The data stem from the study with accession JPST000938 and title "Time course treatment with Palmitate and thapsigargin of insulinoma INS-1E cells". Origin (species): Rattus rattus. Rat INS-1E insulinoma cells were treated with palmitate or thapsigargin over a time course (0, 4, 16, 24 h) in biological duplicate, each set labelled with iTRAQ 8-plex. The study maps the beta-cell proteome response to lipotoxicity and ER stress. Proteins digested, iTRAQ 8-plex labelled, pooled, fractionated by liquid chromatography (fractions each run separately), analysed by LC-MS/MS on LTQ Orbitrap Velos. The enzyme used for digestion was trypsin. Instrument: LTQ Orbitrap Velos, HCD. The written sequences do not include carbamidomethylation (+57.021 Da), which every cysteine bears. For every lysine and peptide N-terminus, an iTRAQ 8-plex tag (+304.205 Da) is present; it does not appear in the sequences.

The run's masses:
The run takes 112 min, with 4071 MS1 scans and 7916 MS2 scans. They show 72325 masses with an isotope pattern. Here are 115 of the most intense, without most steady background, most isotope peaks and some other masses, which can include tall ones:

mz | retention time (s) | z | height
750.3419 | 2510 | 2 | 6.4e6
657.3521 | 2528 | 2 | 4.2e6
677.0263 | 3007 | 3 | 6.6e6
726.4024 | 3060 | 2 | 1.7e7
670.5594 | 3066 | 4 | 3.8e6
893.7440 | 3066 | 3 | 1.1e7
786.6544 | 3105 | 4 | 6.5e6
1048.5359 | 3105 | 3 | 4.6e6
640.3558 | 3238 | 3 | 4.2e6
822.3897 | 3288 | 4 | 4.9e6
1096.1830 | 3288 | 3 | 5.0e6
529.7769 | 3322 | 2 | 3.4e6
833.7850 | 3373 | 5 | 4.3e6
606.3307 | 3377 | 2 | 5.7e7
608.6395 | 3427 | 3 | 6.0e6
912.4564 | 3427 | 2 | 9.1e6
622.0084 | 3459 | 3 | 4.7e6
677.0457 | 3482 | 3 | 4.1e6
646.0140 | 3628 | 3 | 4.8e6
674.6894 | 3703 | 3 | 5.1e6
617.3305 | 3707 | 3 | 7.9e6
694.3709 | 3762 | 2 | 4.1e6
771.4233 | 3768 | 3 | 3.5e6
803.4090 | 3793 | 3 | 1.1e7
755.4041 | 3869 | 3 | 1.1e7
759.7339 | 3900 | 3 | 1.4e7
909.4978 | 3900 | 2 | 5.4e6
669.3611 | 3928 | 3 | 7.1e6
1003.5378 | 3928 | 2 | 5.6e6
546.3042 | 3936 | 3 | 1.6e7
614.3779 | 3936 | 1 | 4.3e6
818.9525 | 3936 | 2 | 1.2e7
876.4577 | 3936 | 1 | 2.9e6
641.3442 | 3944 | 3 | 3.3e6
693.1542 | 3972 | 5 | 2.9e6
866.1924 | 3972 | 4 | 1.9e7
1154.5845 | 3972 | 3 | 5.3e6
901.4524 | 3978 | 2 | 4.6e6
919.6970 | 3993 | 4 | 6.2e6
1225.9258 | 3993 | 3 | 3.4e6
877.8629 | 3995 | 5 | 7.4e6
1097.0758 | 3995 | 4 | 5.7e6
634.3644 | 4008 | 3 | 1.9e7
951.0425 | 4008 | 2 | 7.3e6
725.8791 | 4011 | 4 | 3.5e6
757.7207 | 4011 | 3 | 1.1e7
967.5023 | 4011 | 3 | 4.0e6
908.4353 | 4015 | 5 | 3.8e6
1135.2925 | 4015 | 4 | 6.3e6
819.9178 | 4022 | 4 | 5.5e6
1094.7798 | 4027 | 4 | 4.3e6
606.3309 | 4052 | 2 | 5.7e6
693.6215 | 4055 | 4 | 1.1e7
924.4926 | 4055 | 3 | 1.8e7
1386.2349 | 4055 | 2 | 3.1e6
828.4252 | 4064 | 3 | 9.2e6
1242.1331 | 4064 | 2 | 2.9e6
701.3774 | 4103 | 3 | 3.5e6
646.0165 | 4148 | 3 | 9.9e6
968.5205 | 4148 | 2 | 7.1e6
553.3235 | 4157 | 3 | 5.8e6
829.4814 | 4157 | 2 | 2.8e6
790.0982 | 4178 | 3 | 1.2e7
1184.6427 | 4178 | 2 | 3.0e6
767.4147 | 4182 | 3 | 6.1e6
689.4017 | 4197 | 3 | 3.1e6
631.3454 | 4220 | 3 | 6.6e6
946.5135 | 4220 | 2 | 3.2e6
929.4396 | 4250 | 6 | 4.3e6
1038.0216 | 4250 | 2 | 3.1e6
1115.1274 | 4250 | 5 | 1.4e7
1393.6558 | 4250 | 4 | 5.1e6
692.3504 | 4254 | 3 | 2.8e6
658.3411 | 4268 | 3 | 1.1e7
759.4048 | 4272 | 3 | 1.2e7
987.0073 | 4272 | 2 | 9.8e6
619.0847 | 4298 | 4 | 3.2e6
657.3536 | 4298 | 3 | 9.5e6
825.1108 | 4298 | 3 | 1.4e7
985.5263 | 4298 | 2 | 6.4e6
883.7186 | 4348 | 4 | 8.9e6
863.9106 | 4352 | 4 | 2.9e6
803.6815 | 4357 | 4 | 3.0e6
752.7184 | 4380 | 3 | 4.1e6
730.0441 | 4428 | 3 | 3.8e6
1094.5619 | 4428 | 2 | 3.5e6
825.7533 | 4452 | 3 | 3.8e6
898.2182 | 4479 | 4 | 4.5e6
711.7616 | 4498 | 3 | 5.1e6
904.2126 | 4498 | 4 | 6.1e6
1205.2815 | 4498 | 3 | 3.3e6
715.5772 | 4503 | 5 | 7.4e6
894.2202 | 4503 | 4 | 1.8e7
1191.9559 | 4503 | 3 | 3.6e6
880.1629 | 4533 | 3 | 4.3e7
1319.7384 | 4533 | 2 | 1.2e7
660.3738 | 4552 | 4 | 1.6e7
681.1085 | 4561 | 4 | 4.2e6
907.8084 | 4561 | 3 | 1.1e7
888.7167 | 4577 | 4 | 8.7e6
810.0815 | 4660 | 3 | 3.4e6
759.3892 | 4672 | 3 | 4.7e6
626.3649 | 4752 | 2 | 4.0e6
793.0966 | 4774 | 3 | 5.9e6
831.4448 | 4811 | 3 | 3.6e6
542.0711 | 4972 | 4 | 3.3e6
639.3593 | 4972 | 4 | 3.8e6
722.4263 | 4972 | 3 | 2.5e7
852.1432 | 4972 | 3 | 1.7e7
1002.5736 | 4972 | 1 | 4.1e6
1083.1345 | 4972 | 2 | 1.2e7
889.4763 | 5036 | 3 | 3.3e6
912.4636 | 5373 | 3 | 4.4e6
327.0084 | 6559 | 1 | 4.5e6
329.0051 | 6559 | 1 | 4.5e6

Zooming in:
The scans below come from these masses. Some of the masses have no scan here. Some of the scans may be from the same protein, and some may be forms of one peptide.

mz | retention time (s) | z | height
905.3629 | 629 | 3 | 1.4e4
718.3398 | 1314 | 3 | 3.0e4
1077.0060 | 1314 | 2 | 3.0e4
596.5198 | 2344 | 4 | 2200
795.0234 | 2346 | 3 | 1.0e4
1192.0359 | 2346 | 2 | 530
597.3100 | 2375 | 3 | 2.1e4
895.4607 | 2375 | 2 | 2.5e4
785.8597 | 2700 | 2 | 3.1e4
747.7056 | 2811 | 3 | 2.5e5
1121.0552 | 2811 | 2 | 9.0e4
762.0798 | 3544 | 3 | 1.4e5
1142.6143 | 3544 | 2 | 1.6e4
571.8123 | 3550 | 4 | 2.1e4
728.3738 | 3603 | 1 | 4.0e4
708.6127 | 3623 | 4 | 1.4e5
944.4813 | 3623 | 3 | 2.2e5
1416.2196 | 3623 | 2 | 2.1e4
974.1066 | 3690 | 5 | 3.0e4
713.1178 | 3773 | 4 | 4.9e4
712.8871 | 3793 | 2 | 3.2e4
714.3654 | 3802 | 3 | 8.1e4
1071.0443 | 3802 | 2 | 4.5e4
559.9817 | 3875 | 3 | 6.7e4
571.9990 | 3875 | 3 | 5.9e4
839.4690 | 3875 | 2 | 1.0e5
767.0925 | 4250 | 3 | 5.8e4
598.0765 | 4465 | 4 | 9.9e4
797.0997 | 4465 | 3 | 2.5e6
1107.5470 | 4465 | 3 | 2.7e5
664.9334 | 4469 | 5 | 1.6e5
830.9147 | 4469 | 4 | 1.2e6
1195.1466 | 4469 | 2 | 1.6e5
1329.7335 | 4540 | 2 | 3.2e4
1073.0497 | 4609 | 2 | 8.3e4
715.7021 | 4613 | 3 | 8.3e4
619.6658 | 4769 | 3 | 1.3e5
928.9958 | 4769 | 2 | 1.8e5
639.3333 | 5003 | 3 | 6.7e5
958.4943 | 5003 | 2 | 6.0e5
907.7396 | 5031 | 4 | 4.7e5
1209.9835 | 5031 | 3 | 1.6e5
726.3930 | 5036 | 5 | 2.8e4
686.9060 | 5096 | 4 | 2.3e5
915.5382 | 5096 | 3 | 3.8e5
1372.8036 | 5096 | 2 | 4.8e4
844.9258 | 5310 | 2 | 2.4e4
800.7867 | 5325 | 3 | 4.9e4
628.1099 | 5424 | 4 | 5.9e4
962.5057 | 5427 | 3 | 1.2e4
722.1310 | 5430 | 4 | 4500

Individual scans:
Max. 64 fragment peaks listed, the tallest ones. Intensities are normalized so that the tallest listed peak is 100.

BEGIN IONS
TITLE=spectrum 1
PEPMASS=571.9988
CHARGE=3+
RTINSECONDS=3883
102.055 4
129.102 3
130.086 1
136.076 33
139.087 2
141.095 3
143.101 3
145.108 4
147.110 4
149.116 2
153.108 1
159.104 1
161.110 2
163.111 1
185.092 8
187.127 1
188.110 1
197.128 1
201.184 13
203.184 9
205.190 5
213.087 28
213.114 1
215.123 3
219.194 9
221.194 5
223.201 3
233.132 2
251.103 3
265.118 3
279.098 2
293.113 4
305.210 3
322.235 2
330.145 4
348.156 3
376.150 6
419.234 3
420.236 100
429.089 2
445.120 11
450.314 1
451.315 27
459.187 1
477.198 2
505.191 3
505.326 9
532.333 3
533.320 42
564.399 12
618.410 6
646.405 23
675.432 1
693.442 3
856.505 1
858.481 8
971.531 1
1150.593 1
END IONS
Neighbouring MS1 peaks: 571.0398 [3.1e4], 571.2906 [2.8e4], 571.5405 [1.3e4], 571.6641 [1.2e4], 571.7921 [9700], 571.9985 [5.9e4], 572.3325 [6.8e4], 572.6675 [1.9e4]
Candidates:
* DILPDYELK, probability 99%
Protein: Gamma-aminobutyric acid type B receptor subunit 1 (Gabbr1, Q9Z0U4, Rattus norvegicus)
Annotation:
immonium E: 102.06
immonium Y: 136.08
int. PD-CO: 185.09
int. PD: 213.09
int. DY-CO: 251.10
int. YE-CO: 265.12
int. DY: 279.10
int. YE: 293.11
whole tag: 305.21
int. PDY: 376.15
b1: 420.24
y1: 451.32
int. PDYE: 505.19
a2: 505.33
b2: 533.32
y2: 564.40
a3: 618.41
b3: 646.41
y3-H2O: 675.43
y3: 693.44
y4: 856.51
b5: 858.48
y5: 971.53
b7: 1150.59

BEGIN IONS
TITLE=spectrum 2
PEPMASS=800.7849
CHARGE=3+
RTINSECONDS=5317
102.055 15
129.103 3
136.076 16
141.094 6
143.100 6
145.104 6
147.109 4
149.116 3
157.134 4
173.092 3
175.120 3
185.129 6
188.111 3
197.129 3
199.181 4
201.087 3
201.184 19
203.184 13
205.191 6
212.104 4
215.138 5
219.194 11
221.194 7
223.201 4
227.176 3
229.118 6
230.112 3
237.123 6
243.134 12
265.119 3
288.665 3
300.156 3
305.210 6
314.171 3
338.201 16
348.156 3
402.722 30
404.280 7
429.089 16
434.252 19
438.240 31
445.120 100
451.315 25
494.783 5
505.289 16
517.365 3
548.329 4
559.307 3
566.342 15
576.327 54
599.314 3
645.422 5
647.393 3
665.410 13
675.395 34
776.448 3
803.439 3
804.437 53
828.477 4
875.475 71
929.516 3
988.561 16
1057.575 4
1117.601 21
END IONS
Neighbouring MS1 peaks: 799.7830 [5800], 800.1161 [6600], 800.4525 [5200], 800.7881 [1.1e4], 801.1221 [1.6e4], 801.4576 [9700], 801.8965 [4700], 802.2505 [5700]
Candidates:
* EAAVEALELLGATYVDK, probability 99%
Protein: Protein fem-1 homolog A (Fem1a, Q4V890, Rattus norvegicus)
Annotation:
immonium E: 102.06
immonium Y: 136.08
int. AL-CO: 157.13
int. AT: 173.09
int. AL: 185.13
int. LL-CO: 199.18
int. EA: 201.09
int. GAT-H2O: 212.10
int. LE-CO: 215.14
int. LL: 227.18
int. VE: 229.12
int. GAT: 230.11
int. TY-CO: 237.12
int. LE: 243.13
int. TY: 265.12
int. AVE: 300.16
whole tag: 305.21
int. EAL: 314.17
b1: 434.25
y1: 451.32
b2: 505.29
a3: 548.33
y2: 566.34
b3: 576.33
y3-H2O: 647.39
y3: 665.41
b4: 675.40
a5: 776.45
b5: 804.44
y4: 828.48
b6: 875.48
y5: 929.52
b7: 988.56
y7: 1057.58
b8: 1117.60

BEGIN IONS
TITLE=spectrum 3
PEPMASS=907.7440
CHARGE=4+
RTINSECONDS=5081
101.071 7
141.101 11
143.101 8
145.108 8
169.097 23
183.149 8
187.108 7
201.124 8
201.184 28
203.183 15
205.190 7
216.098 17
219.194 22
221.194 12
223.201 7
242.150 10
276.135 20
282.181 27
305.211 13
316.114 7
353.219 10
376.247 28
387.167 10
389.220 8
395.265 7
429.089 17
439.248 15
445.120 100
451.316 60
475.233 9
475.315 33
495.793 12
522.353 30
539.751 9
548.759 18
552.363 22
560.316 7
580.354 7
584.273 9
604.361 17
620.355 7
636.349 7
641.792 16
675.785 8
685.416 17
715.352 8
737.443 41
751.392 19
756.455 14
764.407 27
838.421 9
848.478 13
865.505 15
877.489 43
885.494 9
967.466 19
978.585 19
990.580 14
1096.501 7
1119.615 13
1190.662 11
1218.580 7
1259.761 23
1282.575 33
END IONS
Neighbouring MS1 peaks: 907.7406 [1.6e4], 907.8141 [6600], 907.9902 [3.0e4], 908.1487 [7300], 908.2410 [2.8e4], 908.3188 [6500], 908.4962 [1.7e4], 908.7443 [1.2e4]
Candidates:
* AVEM[Oxidation]SEEADILSVSQFQLAPAILQGQTK, probability 90%
Protein: CDK5 regulatory subunit-associated protein 3 (Cdk5rap3, Q9JLH7, Rattus norvegicus)
Annotation:
immonium Q: 101.07
int. LAP: 282.18
whole tag: 305.21
int. EAD: 316.11
int. LAPA: 353.22
b1: 376.25
int. FQL: 389.22
int. PAIL: 395.27
y1: 451.32
b2: 475.32
y2: 552.36
b3: 604.36
y4: 737.44
b4: 751.39
b5: 838.42
y5-NH3: 848.48
y5: 865.51
b6: 967.47
y6: 978.59
b7: 1096.50
b9-CH4SO: 1218.58
y9: 1259.76
b9: 1282.58

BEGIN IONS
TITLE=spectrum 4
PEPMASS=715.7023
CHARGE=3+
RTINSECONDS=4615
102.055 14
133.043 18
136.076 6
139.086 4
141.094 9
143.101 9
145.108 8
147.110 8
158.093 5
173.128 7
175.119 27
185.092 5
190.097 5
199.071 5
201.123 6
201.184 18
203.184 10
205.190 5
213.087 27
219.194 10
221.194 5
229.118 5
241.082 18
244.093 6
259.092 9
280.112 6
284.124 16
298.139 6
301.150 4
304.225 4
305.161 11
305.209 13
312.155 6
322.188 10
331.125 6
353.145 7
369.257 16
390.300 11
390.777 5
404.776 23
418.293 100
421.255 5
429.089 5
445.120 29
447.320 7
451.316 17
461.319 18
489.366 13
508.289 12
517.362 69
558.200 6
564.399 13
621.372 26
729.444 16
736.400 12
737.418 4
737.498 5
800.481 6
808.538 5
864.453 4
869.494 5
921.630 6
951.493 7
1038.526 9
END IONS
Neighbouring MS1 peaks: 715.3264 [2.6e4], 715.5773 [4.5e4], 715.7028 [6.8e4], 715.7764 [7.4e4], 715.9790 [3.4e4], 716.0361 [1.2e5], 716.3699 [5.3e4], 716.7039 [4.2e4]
Candidates:
* LVPDACFSSQDLSVFR, probability 99%
Protein: Phosphoinositide-3-kinase adaptor protein 1 (Pik3ap1, F1M784, Rattus norvegicus)
Annotation:
immonium C(cam): 133.04
y1-NH3: 158.09
int. LS-CO: 173.13
y1: 175.12
int. PD-CO: 185.09
int. LS: 201.12
int. PD: 213.09
int. DL: 229.12
int. QD: 244.09
int. PDA: 284.12
y2-NH3: 305.16
whole tag: 305.21
int. VPD: 312.16
y2: 322.19
int. SQD: 331.13
a1: 390.30
b1: 418.29
y3: 421.26
a2: 489.37
y4: 508.29
b2: 517.36
y5: 621.37
b4: 729.44
y6: 736.40
b5: 800.48
y7: 864.45
y8: 951.49
y9: 1038.53

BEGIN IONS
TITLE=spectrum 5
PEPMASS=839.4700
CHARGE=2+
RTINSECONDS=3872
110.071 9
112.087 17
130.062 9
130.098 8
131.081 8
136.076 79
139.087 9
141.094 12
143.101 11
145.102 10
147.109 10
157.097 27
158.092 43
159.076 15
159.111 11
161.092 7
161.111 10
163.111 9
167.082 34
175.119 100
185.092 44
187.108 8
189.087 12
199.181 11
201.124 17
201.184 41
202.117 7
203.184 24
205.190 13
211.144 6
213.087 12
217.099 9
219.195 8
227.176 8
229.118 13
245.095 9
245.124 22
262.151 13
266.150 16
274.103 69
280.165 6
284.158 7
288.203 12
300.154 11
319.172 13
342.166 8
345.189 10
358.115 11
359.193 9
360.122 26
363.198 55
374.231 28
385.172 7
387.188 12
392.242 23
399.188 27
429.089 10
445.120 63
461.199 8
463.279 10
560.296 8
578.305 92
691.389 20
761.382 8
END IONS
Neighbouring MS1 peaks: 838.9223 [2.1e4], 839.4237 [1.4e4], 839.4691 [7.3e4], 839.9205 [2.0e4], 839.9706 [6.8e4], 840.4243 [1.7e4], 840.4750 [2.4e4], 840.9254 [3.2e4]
Candidates:
* SADLLLPSVDTSR, probability 99%
Protein: Ankyrin repeat and sterile alpha motif domain containing 1A (Anks1a, A0A8I6AJG9, Rattus norvegicus)
Annotation:
immonium R-NH3: 112.09
y1-NH3: 158.09
y1: 175.12
y2-NH3: 245.12
y2: 262.15
int. PSV-H2O: 266.15
int. PSV: 284.16
int. ADL: 300.15
y3-H2O: 345.19
y3: 363.20
b1: 392.24
int. PSVD: 399.19
y4-NH3: 461.20
b2: 463.28
b3-H2O: 560.30
b3: 578.31
b4: 691.39
y7: 761.38

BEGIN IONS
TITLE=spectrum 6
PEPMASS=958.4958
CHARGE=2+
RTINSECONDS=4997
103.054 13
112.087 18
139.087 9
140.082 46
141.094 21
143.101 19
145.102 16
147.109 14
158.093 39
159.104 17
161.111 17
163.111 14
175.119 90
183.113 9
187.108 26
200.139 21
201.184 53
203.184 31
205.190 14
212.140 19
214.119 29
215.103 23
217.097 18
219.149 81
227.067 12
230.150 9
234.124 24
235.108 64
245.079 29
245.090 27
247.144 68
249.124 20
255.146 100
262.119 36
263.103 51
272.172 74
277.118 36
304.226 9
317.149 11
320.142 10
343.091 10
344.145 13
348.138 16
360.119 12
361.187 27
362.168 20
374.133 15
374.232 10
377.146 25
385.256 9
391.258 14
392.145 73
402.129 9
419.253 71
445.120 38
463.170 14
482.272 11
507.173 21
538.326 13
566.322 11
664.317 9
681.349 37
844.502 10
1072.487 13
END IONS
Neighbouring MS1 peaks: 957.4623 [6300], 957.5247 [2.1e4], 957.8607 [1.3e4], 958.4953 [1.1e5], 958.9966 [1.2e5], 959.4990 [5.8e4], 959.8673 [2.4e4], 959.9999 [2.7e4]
Candidates:
* NFDFEDVFVNIPR, probability 99%
Protein: NADH dehydrogenase [ubiquinone] 1 alpha subcomplex subunit 9, mitochondrial (Ndufa9, Q5BK63, Rattus norvegicus)
Annotation:
immonium R-NH3: 112.09
y1-NH3: 158.09
y1: 175.12
y2-NH3: 255.15
y2: 272.17
int. EDV: 344.15
int. FVN: 361.19
int. DVF: 362.17
int. DFE-H2O: 374.13
y3: 385.26
a1: 391.26
int. DFE: 392.15
b1: 419.25
y4-NH3: 482.27
int. DFED: 507.17
a2: 538.33
b2: 566.32
b3-NH3: 664.32
b3: 681.35
y7: 844.50
b6: 1072.49

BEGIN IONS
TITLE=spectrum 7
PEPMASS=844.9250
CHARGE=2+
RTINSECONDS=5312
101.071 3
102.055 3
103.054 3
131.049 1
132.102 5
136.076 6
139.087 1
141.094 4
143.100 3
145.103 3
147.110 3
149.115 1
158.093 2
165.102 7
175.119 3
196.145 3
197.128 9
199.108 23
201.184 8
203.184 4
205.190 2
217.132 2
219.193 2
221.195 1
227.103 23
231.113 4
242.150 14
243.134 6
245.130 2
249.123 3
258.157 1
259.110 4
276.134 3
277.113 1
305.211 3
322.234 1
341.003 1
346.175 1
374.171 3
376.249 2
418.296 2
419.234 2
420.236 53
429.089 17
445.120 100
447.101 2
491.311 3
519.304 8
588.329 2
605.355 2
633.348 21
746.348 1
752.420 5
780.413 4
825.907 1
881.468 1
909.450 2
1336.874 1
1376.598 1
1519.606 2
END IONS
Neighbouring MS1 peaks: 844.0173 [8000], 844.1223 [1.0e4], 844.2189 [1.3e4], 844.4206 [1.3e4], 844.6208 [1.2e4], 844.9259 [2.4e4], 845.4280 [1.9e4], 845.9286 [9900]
Candidates:
* DVNFEFPEFQL, probability 99%
Protein: Small ribosomal subunit protein eS7 (Rps7, P62083, Rattus norvegicus)
Annotation:
immonium Q: 101.07
immonium E: 102.06
y1: 132.10
y2-H2O: 242.15
y2-NH3: 243.13
whole tag: 305.21
int. EFP: 374.17
b1: 420.24
a2: 491.31
b2: 519.30
a3: 605.36
b3: 633.35
a4: 752.42
b4: 780.41
a5: 881.47
b5: 909.45

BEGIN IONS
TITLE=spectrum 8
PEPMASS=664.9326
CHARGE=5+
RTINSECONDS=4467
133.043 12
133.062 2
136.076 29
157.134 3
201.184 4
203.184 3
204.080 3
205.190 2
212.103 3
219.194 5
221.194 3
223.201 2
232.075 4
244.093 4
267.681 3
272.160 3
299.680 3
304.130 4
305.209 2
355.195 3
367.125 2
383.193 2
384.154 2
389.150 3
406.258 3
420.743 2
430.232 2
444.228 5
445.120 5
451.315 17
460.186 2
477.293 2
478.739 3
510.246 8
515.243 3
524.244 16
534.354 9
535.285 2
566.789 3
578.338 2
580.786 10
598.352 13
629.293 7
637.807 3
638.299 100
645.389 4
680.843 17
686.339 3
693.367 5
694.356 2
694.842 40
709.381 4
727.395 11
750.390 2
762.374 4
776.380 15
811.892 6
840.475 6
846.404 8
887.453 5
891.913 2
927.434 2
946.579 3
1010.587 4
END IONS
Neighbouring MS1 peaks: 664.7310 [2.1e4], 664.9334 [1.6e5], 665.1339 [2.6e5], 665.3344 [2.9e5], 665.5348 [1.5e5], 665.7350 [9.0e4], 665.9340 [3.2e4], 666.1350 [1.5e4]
Candidates:
* TATN[Deamidated]GHCIDIYACALDQTGLLEM[Oxidation]K, probability 98%
Protein: Protein transport protein SEC23 (Sec23b, A0A8I5ZKS5, Rattus norvegicus)
Annotation:
immonium C(cam): 133.04
immonium Y: 136.08
int. AC-CO: 204.08
int. AC: 232.08
int. DQ: 244.09
y2-CH4SO^2: 267.68
int. TGL: 272.16
y2^2: 299.68
whole tag: 305.21
y3-H2O^2: 355.20
int. CID: 389.15
b1: 406.26
y4^2: 420.74
b6^2: 444.23
y1: 451.32
int. CALD: 460.19
b2: 477.29
b7-H2O^2: 515.24
b7^2: 524.24
y2-CH4SO: 534.35
b3: 578.34
b8^2: 580.79
y2: 598.35
b9-H2O^2: 629.29
b9^2: 638.30
b4: 693.37
b10^2: 694.84
y3-H2O: 709.38
y3: 727.40
b5: 750.39
b11^2: 776.38
b12^2: 811.89
y4: 840.48
b6: 887.45
b13^2: 891.91
b14^2: 927.43
y6-CH4SO: 946.58
y6: 1010.59

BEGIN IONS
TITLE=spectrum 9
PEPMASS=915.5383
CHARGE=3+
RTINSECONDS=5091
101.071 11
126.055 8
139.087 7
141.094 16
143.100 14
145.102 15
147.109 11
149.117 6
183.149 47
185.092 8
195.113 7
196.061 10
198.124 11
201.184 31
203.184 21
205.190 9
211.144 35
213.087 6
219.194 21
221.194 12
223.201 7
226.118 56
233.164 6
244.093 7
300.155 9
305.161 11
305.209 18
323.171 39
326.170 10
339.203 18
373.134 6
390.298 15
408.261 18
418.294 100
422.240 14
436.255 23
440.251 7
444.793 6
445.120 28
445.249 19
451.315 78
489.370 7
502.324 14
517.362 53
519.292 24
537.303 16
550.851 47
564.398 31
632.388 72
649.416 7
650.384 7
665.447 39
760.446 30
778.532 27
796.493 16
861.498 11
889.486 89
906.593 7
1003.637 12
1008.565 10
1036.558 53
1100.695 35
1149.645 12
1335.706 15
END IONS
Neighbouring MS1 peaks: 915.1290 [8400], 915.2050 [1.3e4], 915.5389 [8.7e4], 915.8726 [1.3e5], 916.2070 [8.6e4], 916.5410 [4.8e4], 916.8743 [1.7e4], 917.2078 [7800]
Candidates:
* LVDQEFLADPLVPPQLTIK, probability 99%
Protein: NADH-ubiquinone oxidoreductase 75 kDa subunit, mitochondrial (Ndufs1, Q66HF1, Rattus norvegicus)
Annotation:
immonium Q: 101.07
int. PL-CO: 183.15
int. DP-CO: 185.09
int. PP: 195.11
int. PQ-CO: 198.12
int. PL: 211.14
int. DP: 213.09
int. PQ: 226.12
int. DQ: 244.09
int. LAD: 300.16
whole tag: 305.21
int. PPQ: 323.17
int. DPL: 326.17
int. PQL: 339.20
int. DQE: 373.13
a1: 390.30
b1: 418.29
int. VPPQ: 422.24
int. PPQL: 436.26
int. PQLT: 440.25
y5-H2O^2: 444.79
y1: 451.32
a2: 489.37
y6^2: 502.32
b2: 517.36
int. PPQLT: 537.30
y7^2: 550.85
y2: 564.40
b3: 632.39
int. PPQLTI: 650.38
y3: 665.45
b4: 760.45
y4: 778.53
a5: 861.50
b5: 889.49
y5: 906.59
y6: 1003.64
a6: 1008.57
b6: 1036.56
y7: 1100.70
b7: 1149.65
b9: 1335.71

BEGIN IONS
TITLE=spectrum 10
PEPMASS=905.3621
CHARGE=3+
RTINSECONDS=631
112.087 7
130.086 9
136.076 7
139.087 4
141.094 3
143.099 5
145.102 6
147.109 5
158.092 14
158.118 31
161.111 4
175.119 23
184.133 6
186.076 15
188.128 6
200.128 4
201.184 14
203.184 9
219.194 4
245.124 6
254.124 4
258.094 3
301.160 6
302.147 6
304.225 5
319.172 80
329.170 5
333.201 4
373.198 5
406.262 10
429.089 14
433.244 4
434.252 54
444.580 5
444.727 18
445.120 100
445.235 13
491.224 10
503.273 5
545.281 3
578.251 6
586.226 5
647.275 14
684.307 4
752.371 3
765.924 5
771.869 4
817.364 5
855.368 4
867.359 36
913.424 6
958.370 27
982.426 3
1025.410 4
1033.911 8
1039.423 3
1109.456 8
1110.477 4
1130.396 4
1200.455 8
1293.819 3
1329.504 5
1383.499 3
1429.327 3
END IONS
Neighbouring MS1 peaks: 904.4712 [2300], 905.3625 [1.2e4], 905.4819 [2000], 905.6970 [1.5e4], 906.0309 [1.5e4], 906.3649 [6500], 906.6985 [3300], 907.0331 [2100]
Candidates: no peptide assigned

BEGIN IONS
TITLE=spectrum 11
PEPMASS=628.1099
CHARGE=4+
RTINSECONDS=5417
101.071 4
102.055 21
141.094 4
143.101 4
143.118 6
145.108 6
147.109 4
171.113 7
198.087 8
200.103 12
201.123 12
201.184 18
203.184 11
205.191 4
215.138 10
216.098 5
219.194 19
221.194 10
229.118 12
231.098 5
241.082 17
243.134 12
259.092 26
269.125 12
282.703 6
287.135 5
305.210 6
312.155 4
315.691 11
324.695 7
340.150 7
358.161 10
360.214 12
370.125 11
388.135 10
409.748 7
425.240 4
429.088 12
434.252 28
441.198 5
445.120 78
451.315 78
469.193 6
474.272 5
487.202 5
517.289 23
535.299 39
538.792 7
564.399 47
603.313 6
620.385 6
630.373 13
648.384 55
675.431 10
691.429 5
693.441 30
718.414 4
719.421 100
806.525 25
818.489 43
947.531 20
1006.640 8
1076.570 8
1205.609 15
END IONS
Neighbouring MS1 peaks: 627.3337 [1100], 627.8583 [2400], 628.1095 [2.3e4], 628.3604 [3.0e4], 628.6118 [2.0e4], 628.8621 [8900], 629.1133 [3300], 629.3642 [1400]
Candidates:
* ETLAVEEEVAQSLLELK, probability 99%
Protein: Kinetochore protein Spc24 (Spc24, D4A1C5, Rattus norvegicus)
Annotation:
immonium Q: 101.07
immonium E: 102.06
int. AV-CO: 143.12
int. AV: 171.11
int. QS-H2O: 198.09
int. AQ: 200.10
int. SL: 201.12
int. TL: 215.14
int. QS: 216.10
int. VE: 229.12
int. EE-CO: 231.10
int. EE-H2O: 241.08
int. LE: 243.13
int. EE: 259.09
int. AQS-H2O: 269.13
y2^2: 282.70
int. AQS: 287.14
whole tag: 305.21
int. VEE-H2O: 340.15
int. VEE: 358.16
int. EEE-H2O: 370.13
int. EEE: 388.14
b1: 434.25
y1: 451.32
int. VEEE: 487.20
b2-H2O: 517.29
b2: 535.30
y2: 564.40
a3: 620.39
b3-H2O: 630.37
b3: 648.38
y3-H2O: 675.43
a4: 691.43
y3: 693.44
b4: 719.42
y4: 806.53
b5: 818.49
b6: 947.53
y6: 1006.64
b7: 1076.57
b8: 1205.61

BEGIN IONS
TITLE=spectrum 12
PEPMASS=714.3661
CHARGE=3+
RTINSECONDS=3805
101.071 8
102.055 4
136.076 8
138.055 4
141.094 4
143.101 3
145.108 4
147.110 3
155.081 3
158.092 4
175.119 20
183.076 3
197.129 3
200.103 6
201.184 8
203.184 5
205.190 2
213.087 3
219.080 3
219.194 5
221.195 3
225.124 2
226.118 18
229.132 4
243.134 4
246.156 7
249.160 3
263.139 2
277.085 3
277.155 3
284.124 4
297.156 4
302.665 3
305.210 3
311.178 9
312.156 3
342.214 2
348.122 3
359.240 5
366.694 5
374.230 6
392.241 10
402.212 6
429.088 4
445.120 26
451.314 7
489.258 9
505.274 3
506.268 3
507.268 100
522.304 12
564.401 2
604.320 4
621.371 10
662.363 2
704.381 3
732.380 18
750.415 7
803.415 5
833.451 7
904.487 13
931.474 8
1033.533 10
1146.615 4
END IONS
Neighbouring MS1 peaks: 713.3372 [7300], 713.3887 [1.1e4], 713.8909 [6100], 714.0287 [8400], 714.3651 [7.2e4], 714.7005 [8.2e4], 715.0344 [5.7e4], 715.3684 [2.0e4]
Candidates:
* SDPQAQLEAM[Oxidation]EVYLAR, probability 99%
Protein: tetrahydrofolate synthase (Fpgs, A0ABK0LTV5, Rattus norvegicus)
Annotation:
immonium Q: 101.07
immonium E: 102.06
immonium Y: 136.08
y1-NH3: 158.09
y1: 175.12
int. QA: 200.10
int. DP: 213.09
int. AM[Oxidation]: 219.08
int. LE-H2O: 225.12
int. PQ: 226.12
y2-NH3: 229.13
int. LE: 243.13
y2: 246.16
int. YL-CO: 249.16
int. VY: 263.14
int. M[Oxidation]E: 277.09
int. YL: 277.16
int. PQA: 297.16
whole tag: 305.21
y3-NH3: 342.21
int. EAM[Oxidation]: 348.12
y3: 359.24
b1: 392.24
b2-H2O: 489.26
y4-NH3: 505.27
b2: 507.27
y4: 522.30
b3: 604.32
y5: 621.37
a4: 704.38
b4: 732.38
y6: 750.42
b5: 803.42
y7-CH4SO: 833.45
y8-CH4SO: 904.49
b6: 931.47
y9-CH4SO: 1033.53
y10-CH4SO: 1146.62

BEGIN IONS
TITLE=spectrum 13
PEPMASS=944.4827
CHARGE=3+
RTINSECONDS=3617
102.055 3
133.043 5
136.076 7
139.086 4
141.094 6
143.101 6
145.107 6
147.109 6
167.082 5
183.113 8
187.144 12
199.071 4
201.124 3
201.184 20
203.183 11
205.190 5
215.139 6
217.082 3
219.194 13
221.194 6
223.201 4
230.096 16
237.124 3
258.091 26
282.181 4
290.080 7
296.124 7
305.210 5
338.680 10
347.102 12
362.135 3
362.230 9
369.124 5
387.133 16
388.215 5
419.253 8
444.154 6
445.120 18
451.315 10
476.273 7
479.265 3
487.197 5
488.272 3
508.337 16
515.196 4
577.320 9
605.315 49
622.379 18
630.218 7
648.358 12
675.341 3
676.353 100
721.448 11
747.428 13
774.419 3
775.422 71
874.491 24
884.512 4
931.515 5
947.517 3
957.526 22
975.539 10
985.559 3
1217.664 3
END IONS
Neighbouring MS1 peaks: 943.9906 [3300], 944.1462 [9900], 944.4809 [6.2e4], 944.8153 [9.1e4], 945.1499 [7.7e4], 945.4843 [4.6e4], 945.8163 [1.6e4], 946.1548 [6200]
Candidates:
* GGGEAVVTLEPCEGADTYVNGK, probability 99%
Protein: Kinesin-like protein KIF1A (Kif1a, F1M4A4, Rattus norvegicus)
Annotation:
immonium E: 102.06
immonium C(cam): 133.04
immonium Y: 136.08
int. VT-H2O: 183.11
int. TL-CO: 187.14
int. DT-H2O: 199.07
int. VT: 201.12
int. TL: 215.14
int. DT: 217.08
int. PC-CO: 230.10
int. PC: 258.09
int. CE: 290.08
whole tag: 305.21
int. CEG: 347.10
b1: 362.23
int. EPC-H2O: 369.12
int. EPC: 387.13
b2: 419.25
int. PCEG: 444.15
y1: 451.32
b3: 476.27
y2: 508.34
int. PCEGA: 515.20
a4: 577.32
b4: 605.32
y3: 622.38
int. PCEGAD: 630.22
a5: 648.36
b5: 676.35
y4: 721.45
a6: 747.43
b6: 775.42
b7: 874.49
y5: 884.51
b8-H2O: 957.53
b8: 975.54
y6: 985.56
b10: 1217.66

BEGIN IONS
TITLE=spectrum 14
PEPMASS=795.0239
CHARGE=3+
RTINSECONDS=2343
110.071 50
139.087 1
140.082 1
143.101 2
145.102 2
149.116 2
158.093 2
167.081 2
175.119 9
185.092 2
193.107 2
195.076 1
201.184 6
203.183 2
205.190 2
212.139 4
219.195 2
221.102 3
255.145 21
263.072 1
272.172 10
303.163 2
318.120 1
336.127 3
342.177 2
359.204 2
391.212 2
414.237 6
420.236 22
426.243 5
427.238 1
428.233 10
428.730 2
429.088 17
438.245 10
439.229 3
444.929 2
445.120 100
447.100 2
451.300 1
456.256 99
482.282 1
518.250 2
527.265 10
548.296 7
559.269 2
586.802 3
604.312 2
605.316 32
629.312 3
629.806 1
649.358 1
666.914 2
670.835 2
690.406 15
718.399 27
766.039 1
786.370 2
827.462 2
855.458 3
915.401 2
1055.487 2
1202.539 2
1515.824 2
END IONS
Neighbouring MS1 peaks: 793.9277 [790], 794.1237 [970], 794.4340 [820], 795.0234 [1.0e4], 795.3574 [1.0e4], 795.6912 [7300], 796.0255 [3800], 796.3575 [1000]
Candidates:
* DQGLHM[Oxidation]DFGM[Oxidation]ENTDPSPR, probability 99%
Protein: SMCR8-C9orf72 complex subunit (Smcr8, D3ZJR6, Rattus norvegicus)
Annotation:
immonium H: 110.07
y1-NH3: 158.09
int. PS-H2O: 167.08
y1: 175.12
int. PS: 185.09
y2-NH3: 255.15
int. M[Oxidation]D: 263.07
y2: 272.17
y3-NH3: 342.18
y3: 359.20
b1: 420.24
b5^2: 428.23
b5^2 13C: 428.73
y4-H2O: 438.25
y4-NH3: 439.23
y4: 456.26
b2: 548.30
b7^2: 559.27
b3: 605.32
a4: 690.41
b4: 718.40
y7: 786.37
a5: 827.46
b5: 855.46
y8: 915.40
y11-CH4SO: 1202.54

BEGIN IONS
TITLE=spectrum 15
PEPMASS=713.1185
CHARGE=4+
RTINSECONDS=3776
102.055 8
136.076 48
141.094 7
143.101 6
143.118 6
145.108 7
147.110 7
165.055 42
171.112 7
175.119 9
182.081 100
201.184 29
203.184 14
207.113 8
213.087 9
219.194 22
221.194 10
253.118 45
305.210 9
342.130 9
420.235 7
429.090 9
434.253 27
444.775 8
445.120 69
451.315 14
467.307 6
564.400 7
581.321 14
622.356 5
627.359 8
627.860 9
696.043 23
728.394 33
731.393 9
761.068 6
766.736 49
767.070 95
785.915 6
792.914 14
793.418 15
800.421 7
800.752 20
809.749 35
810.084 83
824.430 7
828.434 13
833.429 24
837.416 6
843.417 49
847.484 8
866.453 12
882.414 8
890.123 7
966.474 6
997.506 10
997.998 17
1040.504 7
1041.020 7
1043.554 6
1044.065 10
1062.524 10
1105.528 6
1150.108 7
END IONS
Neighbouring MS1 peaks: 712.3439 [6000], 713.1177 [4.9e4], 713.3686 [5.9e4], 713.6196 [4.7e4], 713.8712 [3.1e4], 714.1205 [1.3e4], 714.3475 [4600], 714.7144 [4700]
Candidates: no confident match

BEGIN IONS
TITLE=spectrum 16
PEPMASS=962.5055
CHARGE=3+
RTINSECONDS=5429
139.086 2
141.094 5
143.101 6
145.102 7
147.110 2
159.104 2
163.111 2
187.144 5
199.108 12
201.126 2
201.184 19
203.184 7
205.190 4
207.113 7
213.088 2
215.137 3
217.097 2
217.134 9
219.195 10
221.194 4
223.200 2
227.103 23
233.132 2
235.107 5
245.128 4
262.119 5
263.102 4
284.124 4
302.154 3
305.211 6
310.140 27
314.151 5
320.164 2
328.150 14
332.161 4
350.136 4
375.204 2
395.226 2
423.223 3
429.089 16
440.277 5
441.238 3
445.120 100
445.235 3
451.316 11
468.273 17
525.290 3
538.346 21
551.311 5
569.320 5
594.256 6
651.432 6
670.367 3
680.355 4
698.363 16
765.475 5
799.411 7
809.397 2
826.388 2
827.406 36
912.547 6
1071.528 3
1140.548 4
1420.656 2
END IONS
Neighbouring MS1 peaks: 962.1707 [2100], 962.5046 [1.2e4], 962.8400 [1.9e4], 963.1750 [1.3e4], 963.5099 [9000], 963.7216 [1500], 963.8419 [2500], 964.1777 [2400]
Candidates:
* YTEEPFSFDLPETLFNISK, probability 99%
Protein: Intraflagellar transport protein 122 homolog (Ift122, A0ABK0LHF1, Rattus norvegicus)
Annotation:
whole tag: 305.21
int. PET-H2O: 310.14
int. PFS-H2O: 314.15
int. PET: 328.15
int. PFS: 332.16
int. SFD: 350.14
int. LFN: 375.20
a1: 440.28
int. LPET: 441.24
y1: 451.32
b1: 468.27
y2: 538.35
b2-H2O: 551.31
b2: 569.32
int. PFSFD: 594.26
y3: 651.43
a3: 670.37
b3-H2O: 680.36
b3: 698.36
y4: 765.48
a4: 799.41
b4-H2O: 809.40
b4: 827.41
y5: 912.55
b6: 1071.53
b7-H2O: 1140.55
b9: 1420.66

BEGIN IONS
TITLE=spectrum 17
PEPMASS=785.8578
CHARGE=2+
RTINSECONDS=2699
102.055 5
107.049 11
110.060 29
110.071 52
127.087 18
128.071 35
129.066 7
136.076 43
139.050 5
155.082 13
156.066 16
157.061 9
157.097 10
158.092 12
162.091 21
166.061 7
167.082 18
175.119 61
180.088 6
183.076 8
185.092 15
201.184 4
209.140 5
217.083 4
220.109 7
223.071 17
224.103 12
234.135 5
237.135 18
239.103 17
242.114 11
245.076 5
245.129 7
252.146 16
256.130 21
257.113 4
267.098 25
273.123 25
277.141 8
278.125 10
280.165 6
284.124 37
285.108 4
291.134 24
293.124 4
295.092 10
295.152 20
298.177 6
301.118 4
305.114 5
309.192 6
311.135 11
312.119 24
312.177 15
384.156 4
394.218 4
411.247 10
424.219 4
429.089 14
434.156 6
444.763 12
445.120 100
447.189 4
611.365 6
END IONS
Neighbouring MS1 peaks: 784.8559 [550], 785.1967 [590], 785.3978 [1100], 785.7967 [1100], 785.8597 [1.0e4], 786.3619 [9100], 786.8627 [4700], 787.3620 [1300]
Candidates: no reliable match

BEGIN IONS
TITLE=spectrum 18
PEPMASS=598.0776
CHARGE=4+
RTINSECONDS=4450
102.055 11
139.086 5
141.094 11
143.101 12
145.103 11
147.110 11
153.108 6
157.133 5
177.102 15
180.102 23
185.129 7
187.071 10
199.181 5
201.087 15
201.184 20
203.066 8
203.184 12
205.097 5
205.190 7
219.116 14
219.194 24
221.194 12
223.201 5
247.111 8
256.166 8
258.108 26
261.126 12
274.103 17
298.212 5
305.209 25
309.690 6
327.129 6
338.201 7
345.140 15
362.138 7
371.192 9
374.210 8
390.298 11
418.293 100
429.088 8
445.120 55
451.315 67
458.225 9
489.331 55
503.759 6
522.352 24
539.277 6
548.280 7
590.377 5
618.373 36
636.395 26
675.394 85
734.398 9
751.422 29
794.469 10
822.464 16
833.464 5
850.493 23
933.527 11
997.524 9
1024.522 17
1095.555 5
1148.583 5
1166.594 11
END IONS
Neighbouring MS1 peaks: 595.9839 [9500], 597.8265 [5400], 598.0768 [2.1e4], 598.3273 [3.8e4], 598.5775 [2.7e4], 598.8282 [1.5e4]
Candidates:
* IAEGFSDAALIM[Oxidation]VDNAK, probability 99%
Protein: ER membrane protein complex subunit 8 (Emc8, Q5FVL2, Rattus norvegicus)
Annotation:
immonium E: 102.06
int. AL-CO: 157.13
int. GF-CO: 177.10
int. AL: 185.13
int. EG: 187.07
int. AE: 201.09
int. SD: 203.07
int. GF: 205.10
int. M[Oxidation]V-CO: 219.12
int. M[Oxidation]V: 247.11
int. AAL: 256.17
int. AEG: 258.11
int. IM[Oxidation]: 261.13
int. SDA: 274.10
int. ALI: 298.21
whole tag: 305.21
int. SDAA: 345.14
int. M[Oxidation]VD: 362.14
int. DAAL: 371.19
int. LIM[Oxidation]: 374.21
a1: 390.30
b1: 418.29
y1: 451.32
b2: 489.33
y2: 522.35
a3: 590.38
b3: 618.37
y3: 636.40
b4: 675.39
y4-NH3: 734.40
y4: 751.42
a5: 794.47
b5: 822.46
y5-NH3: 833.46
y5: 850.49
y6-CH4SO: 933.53
y6: 997.52
b7: 1024.52
b8: 1095.56
b9-H2O: 1148.58
b9: 1166.59

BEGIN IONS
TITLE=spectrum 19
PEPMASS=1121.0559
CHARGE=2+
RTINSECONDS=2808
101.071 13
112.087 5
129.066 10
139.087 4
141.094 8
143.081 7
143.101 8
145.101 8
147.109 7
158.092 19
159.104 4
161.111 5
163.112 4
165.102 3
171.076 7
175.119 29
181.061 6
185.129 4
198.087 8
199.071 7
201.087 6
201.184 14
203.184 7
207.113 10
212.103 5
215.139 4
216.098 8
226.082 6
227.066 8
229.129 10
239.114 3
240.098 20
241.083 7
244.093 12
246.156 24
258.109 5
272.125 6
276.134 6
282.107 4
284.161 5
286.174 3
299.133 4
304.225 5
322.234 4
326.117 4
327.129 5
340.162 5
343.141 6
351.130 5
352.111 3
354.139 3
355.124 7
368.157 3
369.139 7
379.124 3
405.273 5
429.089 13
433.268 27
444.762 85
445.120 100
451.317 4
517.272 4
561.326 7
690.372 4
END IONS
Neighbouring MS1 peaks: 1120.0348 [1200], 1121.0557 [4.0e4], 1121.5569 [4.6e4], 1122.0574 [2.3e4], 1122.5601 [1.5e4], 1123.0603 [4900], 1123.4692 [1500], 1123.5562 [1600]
Candidates:
* QQEQSFQDQSTLAAEAR, probability 90%
Protein: tRNA-splicing endonuclease subunit Sen34 (Tsen34, A0ABK0L8H2, Rattus norvegicus)
Annotation:
immonium Q: 101.07
immonium R-NH3: 112.09
y1-NH3: 158.09
y1: 175.12
y2-NH3: 229.13
y2: 246.16
a1: 405.27
b1: 433.27
y5: 517.27
b2: 561.33
b3: 690.37

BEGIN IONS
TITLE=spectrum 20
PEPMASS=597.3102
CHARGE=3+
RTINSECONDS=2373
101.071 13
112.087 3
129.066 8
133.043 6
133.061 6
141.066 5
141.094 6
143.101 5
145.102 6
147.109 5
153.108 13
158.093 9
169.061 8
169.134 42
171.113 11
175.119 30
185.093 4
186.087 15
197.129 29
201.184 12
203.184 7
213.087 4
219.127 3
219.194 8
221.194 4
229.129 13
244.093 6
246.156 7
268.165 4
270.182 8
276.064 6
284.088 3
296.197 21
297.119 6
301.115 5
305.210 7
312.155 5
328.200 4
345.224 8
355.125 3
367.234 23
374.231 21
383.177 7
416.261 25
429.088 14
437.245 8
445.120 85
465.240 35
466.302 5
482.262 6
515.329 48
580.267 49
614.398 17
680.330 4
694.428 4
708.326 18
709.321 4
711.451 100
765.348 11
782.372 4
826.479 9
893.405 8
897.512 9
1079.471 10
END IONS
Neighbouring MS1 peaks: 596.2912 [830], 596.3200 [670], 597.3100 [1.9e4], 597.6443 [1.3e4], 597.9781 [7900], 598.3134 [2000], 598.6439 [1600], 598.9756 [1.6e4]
Candidates:
* CDQGQADPVVAVAR, probability 99%
Protein: Huntingtin (Htt, G3V9P7, Rattus norvegicus)
Annotation:
immonium Q: 101.07
immonium R-NH3: 112.09
immonium C(cam): 133.04
y1-NH3: 158.09
int. PV-CO: 169.13
int. VA: 171.11
y1: 175.12
int. DP-CO: 185.09
int. QG: 186.09
int. PV: 197.13
int. DP: 213.09
y2-NH3: 229.13
int. DQ: 244.09
y2: 246.16
int. VVA: 270.18
int. PVV: 296.20
int. DQG: 301.12
whole tag: 305.21
int. DPV: 312.16
y3-NH3: 328.20
y3: 345.22
int. PVVA: 367.23
y4: 416.26
a1: 437.25
b1: 465.24
int. PVVAV: 466.30
y5: 515.33
b2: 580.27
y6: 614.40
a3: 680.33
y7-NH3: 694.43
b3: 708.33
b3 13C: 709.32
y7: 711.45
b4: 765.35
y8: 826.48
b5: 893.41
y9: 897.51
b7: 1079.47

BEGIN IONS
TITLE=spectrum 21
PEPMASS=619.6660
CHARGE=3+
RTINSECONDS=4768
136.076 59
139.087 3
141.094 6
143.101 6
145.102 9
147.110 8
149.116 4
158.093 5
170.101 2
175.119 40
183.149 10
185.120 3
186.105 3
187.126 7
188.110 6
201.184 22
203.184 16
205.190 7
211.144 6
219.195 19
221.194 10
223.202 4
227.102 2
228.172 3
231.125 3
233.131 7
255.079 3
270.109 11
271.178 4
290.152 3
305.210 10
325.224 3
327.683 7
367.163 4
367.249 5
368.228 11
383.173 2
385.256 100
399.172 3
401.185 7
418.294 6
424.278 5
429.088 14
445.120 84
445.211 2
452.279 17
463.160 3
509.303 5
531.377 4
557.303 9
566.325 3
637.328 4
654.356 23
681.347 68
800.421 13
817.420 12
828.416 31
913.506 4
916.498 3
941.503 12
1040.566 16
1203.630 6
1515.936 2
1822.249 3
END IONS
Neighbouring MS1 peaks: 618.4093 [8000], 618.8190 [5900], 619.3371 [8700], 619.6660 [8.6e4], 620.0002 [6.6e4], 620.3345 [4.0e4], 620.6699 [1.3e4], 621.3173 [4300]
Candidates:
* FGGDFLVYPGDPLR, probability 99%
Protein: tRNA-splicing endonuclease subunit Sen34 (Tsen34, A0ABK0L8H2, Rattus norvegicus)
Annotation:
immonium Y: 136.08
y1-NH3: 158.09
y1: 175.12
int. PL-CO: 183.15
int. PL: 211.14
int. PGD: 270.11
y2-NH3: 271.18
whole tag: 305.21
y6^2: 327.68
int. PGDP: 367.16
y3-H2O: 367.25
y3-NH3: 368.23
y3: 385.26
b1: 452.28
b2: 509.30
y5: 557.30
b3: 566.33
y6-NH3: 637.33
y6: 654.36
b4: 681.35
a5: 800.42
y7: 817.42
b5: 828.42
a6: 913.51
y8: 916.50
b6: 941.50
b7: 1040.57
b8: 1203.63

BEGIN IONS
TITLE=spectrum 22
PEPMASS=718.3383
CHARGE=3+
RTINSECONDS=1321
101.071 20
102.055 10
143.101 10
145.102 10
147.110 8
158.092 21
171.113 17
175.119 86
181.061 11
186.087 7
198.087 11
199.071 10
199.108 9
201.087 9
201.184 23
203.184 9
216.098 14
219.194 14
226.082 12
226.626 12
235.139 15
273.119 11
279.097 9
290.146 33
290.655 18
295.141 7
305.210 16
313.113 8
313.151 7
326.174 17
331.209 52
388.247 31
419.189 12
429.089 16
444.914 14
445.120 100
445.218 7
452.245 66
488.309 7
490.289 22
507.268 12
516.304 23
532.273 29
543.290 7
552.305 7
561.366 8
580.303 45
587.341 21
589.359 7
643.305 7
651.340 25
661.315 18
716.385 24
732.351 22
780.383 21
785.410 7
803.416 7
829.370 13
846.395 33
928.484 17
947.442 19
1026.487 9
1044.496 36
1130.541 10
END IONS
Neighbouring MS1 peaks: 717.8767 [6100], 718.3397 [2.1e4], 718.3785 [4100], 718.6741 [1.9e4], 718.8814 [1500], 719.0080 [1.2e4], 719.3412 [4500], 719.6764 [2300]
Candidates:
* M[Oxidation]QAESQNPTNAELEDR, probability 99%
Protein: Tankyrase 1 binding protein 1 (Tnks1bp1, D3ZF26, Rattus norvegicus)
Annotation:
immonium Q: 101.07
immonium E: 102.06
y1-NH3: 158.09
int. PT-CO: 171.11
y1: 175.12
int. NA: 186.09
int. SQ-H2O: 198.09
int. PT: 199.11
int. AE: 201.09
int. SQ: 216.10
y2-NH3: 273.12
y2: 290.15
int. NPT-H2O: 295.14
whole tag: 305.21
int. NPT: 313.15
y3: 419.19
b1: 452.25
b2-CH4SO: 516.30
y4: 532.27
b2: 580.30
b3-CH4SO: 587.34
y5-H2O: 643.31
b3: 651.34
y5: 661.32
b4-CH4SO: 716.39
y6: 732.35
b4: 780.38
b5-CH4SO: 803.42
y7-NH3: 829.37
y7: 846.40
y8: 947.44
y9-H2O: 1026.49
y9: 1044.50

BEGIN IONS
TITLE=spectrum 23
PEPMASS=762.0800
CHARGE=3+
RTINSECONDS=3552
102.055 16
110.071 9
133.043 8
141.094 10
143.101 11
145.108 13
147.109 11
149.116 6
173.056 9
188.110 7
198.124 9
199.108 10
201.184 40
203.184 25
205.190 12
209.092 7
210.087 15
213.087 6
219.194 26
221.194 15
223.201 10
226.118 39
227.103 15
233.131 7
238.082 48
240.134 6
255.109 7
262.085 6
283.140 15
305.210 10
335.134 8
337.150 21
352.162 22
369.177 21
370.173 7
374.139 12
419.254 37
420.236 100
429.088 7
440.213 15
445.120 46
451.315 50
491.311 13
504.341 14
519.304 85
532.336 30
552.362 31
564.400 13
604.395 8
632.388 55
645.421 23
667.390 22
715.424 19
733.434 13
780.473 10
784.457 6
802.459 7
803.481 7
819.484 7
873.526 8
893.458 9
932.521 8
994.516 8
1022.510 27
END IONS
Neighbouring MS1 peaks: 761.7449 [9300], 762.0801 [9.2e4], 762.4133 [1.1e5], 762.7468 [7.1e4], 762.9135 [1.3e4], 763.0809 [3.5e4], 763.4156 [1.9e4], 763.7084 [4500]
Candidates:
* DVITCEPQGSLIDTK, probability 99%
Protein: Mediator complex subunit 12 (Med12, A0A096MKF8, Rattus norvegicus)
Annotation:
immonium E: 102.06
immonium C(cam): 133.04
int. PQG: 283.14
whole tag: 305.21
int. PQGS: 370.17
b1: 420.24
y1: 451.32
a2: 491.31
b2: 519.30
y2: 552.36
a3: 604.40
b3: 632.39
y3: 667.39
b4-H2O: 715.42
b4: 733.43
y4: 780.47
b5: 893.46
a6: 994.52
b6: 1022.51

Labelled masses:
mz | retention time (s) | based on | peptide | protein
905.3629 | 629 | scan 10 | unlabelled | -
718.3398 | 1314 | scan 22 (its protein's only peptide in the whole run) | M[Oxidation]QAESQNPTNAELEDR | Tnks1bp1 (rests on one peptide)
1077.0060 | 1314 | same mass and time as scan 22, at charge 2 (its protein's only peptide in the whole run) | M[Oxidation]QAESQNPTNAELEDR | Tnks1bp1 (rests on one peptide)
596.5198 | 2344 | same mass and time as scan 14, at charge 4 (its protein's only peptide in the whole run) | DQGLHM[Oxidation]DFGM[Oxidation]ENTDPSPR | Smcr8 (rests on one peptide)
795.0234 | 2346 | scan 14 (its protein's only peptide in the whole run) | DQGLHM[Oxidation]DFGM[Oxidation]ENTDPSPR | Smcr8 (rests on one peptide)
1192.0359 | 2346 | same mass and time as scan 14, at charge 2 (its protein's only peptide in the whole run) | DQGLHM[Oxidation]DFGM[Oxidation]ENTDPSPR | Smcr8 (rests on one peptide)
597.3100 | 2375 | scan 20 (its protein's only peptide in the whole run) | CDQGQADPVVAVAR | Htt (rests on one peptide)
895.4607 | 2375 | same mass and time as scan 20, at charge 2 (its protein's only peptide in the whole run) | CDQGQADPVVAVAR | Htt (rests on one peptide)
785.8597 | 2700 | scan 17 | unlabelled | -
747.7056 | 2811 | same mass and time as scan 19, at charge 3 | QQEQSFQDQSTLAAEAR | Tsen34
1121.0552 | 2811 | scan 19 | QQEQSFQDQSTLAAEAR | Tsen34
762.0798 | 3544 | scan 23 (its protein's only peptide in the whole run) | DVITCEPQGSLIDTK | Med12 (rests on one peptide)
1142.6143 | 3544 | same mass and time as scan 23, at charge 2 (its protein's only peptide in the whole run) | DVITCEPQGSLIDTK | Med12 (rests on one peptide)
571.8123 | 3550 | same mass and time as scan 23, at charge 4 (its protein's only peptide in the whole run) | DVITCEPQGSLIDTK | Med12 (rests on one peptide)
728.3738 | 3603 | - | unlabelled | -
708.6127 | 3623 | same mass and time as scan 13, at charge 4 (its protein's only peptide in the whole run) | GGGEAVVTLEPCEGADTYVNGK | Kif1a (rests on one peptide)
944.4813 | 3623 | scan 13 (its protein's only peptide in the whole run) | GGGEAVVTLEPCEGADTYVNGK | Kif1a (rests on one peptide)
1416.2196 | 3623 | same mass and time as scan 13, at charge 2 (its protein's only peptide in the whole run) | GGGEAVVTLEPCEGADTYVNGK | Kif1a (rests on one peptide)
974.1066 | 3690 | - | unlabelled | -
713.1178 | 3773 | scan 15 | unlabelled | -
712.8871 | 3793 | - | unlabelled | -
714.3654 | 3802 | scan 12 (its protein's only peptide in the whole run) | SDPQAQLEAM[Oxidation]EVYLAR | Fpgs (rests on one peptide)
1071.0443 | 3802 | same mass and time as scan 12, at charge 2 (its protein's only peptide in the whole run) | SDPQAQLEAM[Oxidation]EVYLAR | Fpgs (rests on one peptide)
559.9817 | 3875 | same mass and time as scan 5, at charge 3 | SADLLLPSVDTSR | Anks1a
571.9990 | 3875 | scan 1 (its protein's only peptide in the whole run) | DILPDYELK | Gabbr1 (rests on one peptide)
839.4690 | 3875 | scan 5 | SADLLLPSVDTSR | Anks1a
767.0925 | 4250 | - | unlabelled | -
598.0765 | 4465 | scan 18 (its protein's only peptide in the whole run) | IAEGFSDAALIM[Oxidation]VDNAK | Emc8 (rests on one peptide)
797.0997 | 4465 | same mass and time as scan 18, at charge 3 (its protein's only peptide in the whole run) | IAEGFSDAALIM[Oxidation]VDNAK | Emc8 (rests on one peptide)
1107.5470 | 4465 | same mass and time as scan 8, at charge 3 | TATN[Deamidated]GHCIDIYACALDQTGLLEM[Oxidation]K | Sec23b
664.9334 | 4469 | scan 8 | TATN[Deamidated]GHCIDIYACALDQTGLLEM[Oxidation]K | Sec23b
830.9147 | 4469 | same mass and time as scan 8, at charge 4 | TATN[Deamidated]GHCIDIYACALDQTGLLEM[Oxidation]K | Sec23b
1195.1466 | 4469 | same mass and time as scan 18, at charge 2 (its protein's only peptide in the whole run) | IAEGFSDAALIM[Oxidation]VDNAK | Emc8 (rests on one peptide)
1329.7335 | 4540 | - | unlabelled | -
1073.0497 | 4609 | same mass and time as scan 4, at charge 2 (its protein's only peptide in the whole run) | LVPDACFSSQDLSVFR | Pik3ap1 (rests on one peptide)
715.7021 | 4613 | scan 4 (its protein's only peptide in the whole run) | LVPDACFSSQDLSVFR | Pik3ap1 (rests on one peptide)
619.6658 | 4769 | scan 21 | FGGDFLVYPGDPLR | Tsen34
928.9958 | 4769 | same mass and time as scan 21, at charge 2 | FGGDFLVYPGDPLR | Tsen34
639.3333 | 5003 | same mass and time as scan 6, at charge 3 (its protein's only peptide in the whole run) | NFDFEDVFVNIPR | Ndufa9 (rests on one peptide)
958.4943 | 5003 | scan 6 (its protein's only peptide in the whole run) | NFDFEDVFVNIPR | Ndufa9 (rests on one peptide)
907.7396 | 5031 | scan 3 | AVEM[Oxidation]SEEADILSVSQFQLAPAILQGQTK | Cdk5rap3
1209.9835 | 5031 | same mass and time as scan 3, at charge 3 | AVEM[Oxidation]SEEADILSVSQFQLAPAILQGQTK | Cdk5rap3
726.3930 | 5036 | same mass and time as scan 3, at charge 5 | AVEM[Oxidation]SEEADILSVSQFQLAPAILQGQTK | Cdk5rap3
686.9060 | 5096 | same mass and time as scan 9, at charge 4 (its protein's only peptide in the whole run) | LVDQEFLADPLVPPQLTIK | Ndufs1 (rests on one peptide)
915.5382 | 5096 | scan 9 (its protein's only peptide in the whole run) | LVDQEFLADPLVPPQLTIK | Ndufs1 (rests on one peptide)
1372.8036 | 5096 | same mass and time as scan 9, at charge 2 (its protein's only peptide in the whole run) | LVDQEFLADPLVPPQLTIK | Ndufs1 (rests on one peptide)
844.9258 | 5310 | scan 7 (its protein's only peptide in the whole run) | DVNFEFPEFQL | Rps7 (rests on one peptide)
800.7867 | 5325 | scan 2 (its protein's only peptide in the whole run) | EAAVEALELLGATYVDK | Fem1a (rests on one peptide)
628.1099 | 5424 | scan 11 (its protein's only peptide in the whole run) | ETLAVEEEVAQSLLELK | Spc24 (rests on one peptide)
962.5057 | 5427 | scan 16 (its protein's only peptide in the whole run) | YTEEPFSFDLPETLFNISK | Ift122 (rests on one peptide)
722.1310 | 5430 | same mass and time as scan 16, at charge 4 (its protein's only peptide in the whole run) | YTEEPFSFDLPETLFNISK | Ift122 (rests on one peptide)

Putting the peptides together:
- Scans 19 and 21: 2 peptides of tRNA-splicing endonuclease subunit Sen34 (Tsen34, A0ABK0L8H2, Rattus norvegicus). These scans cover residues 106-122 and 259-272 of its 329 residues.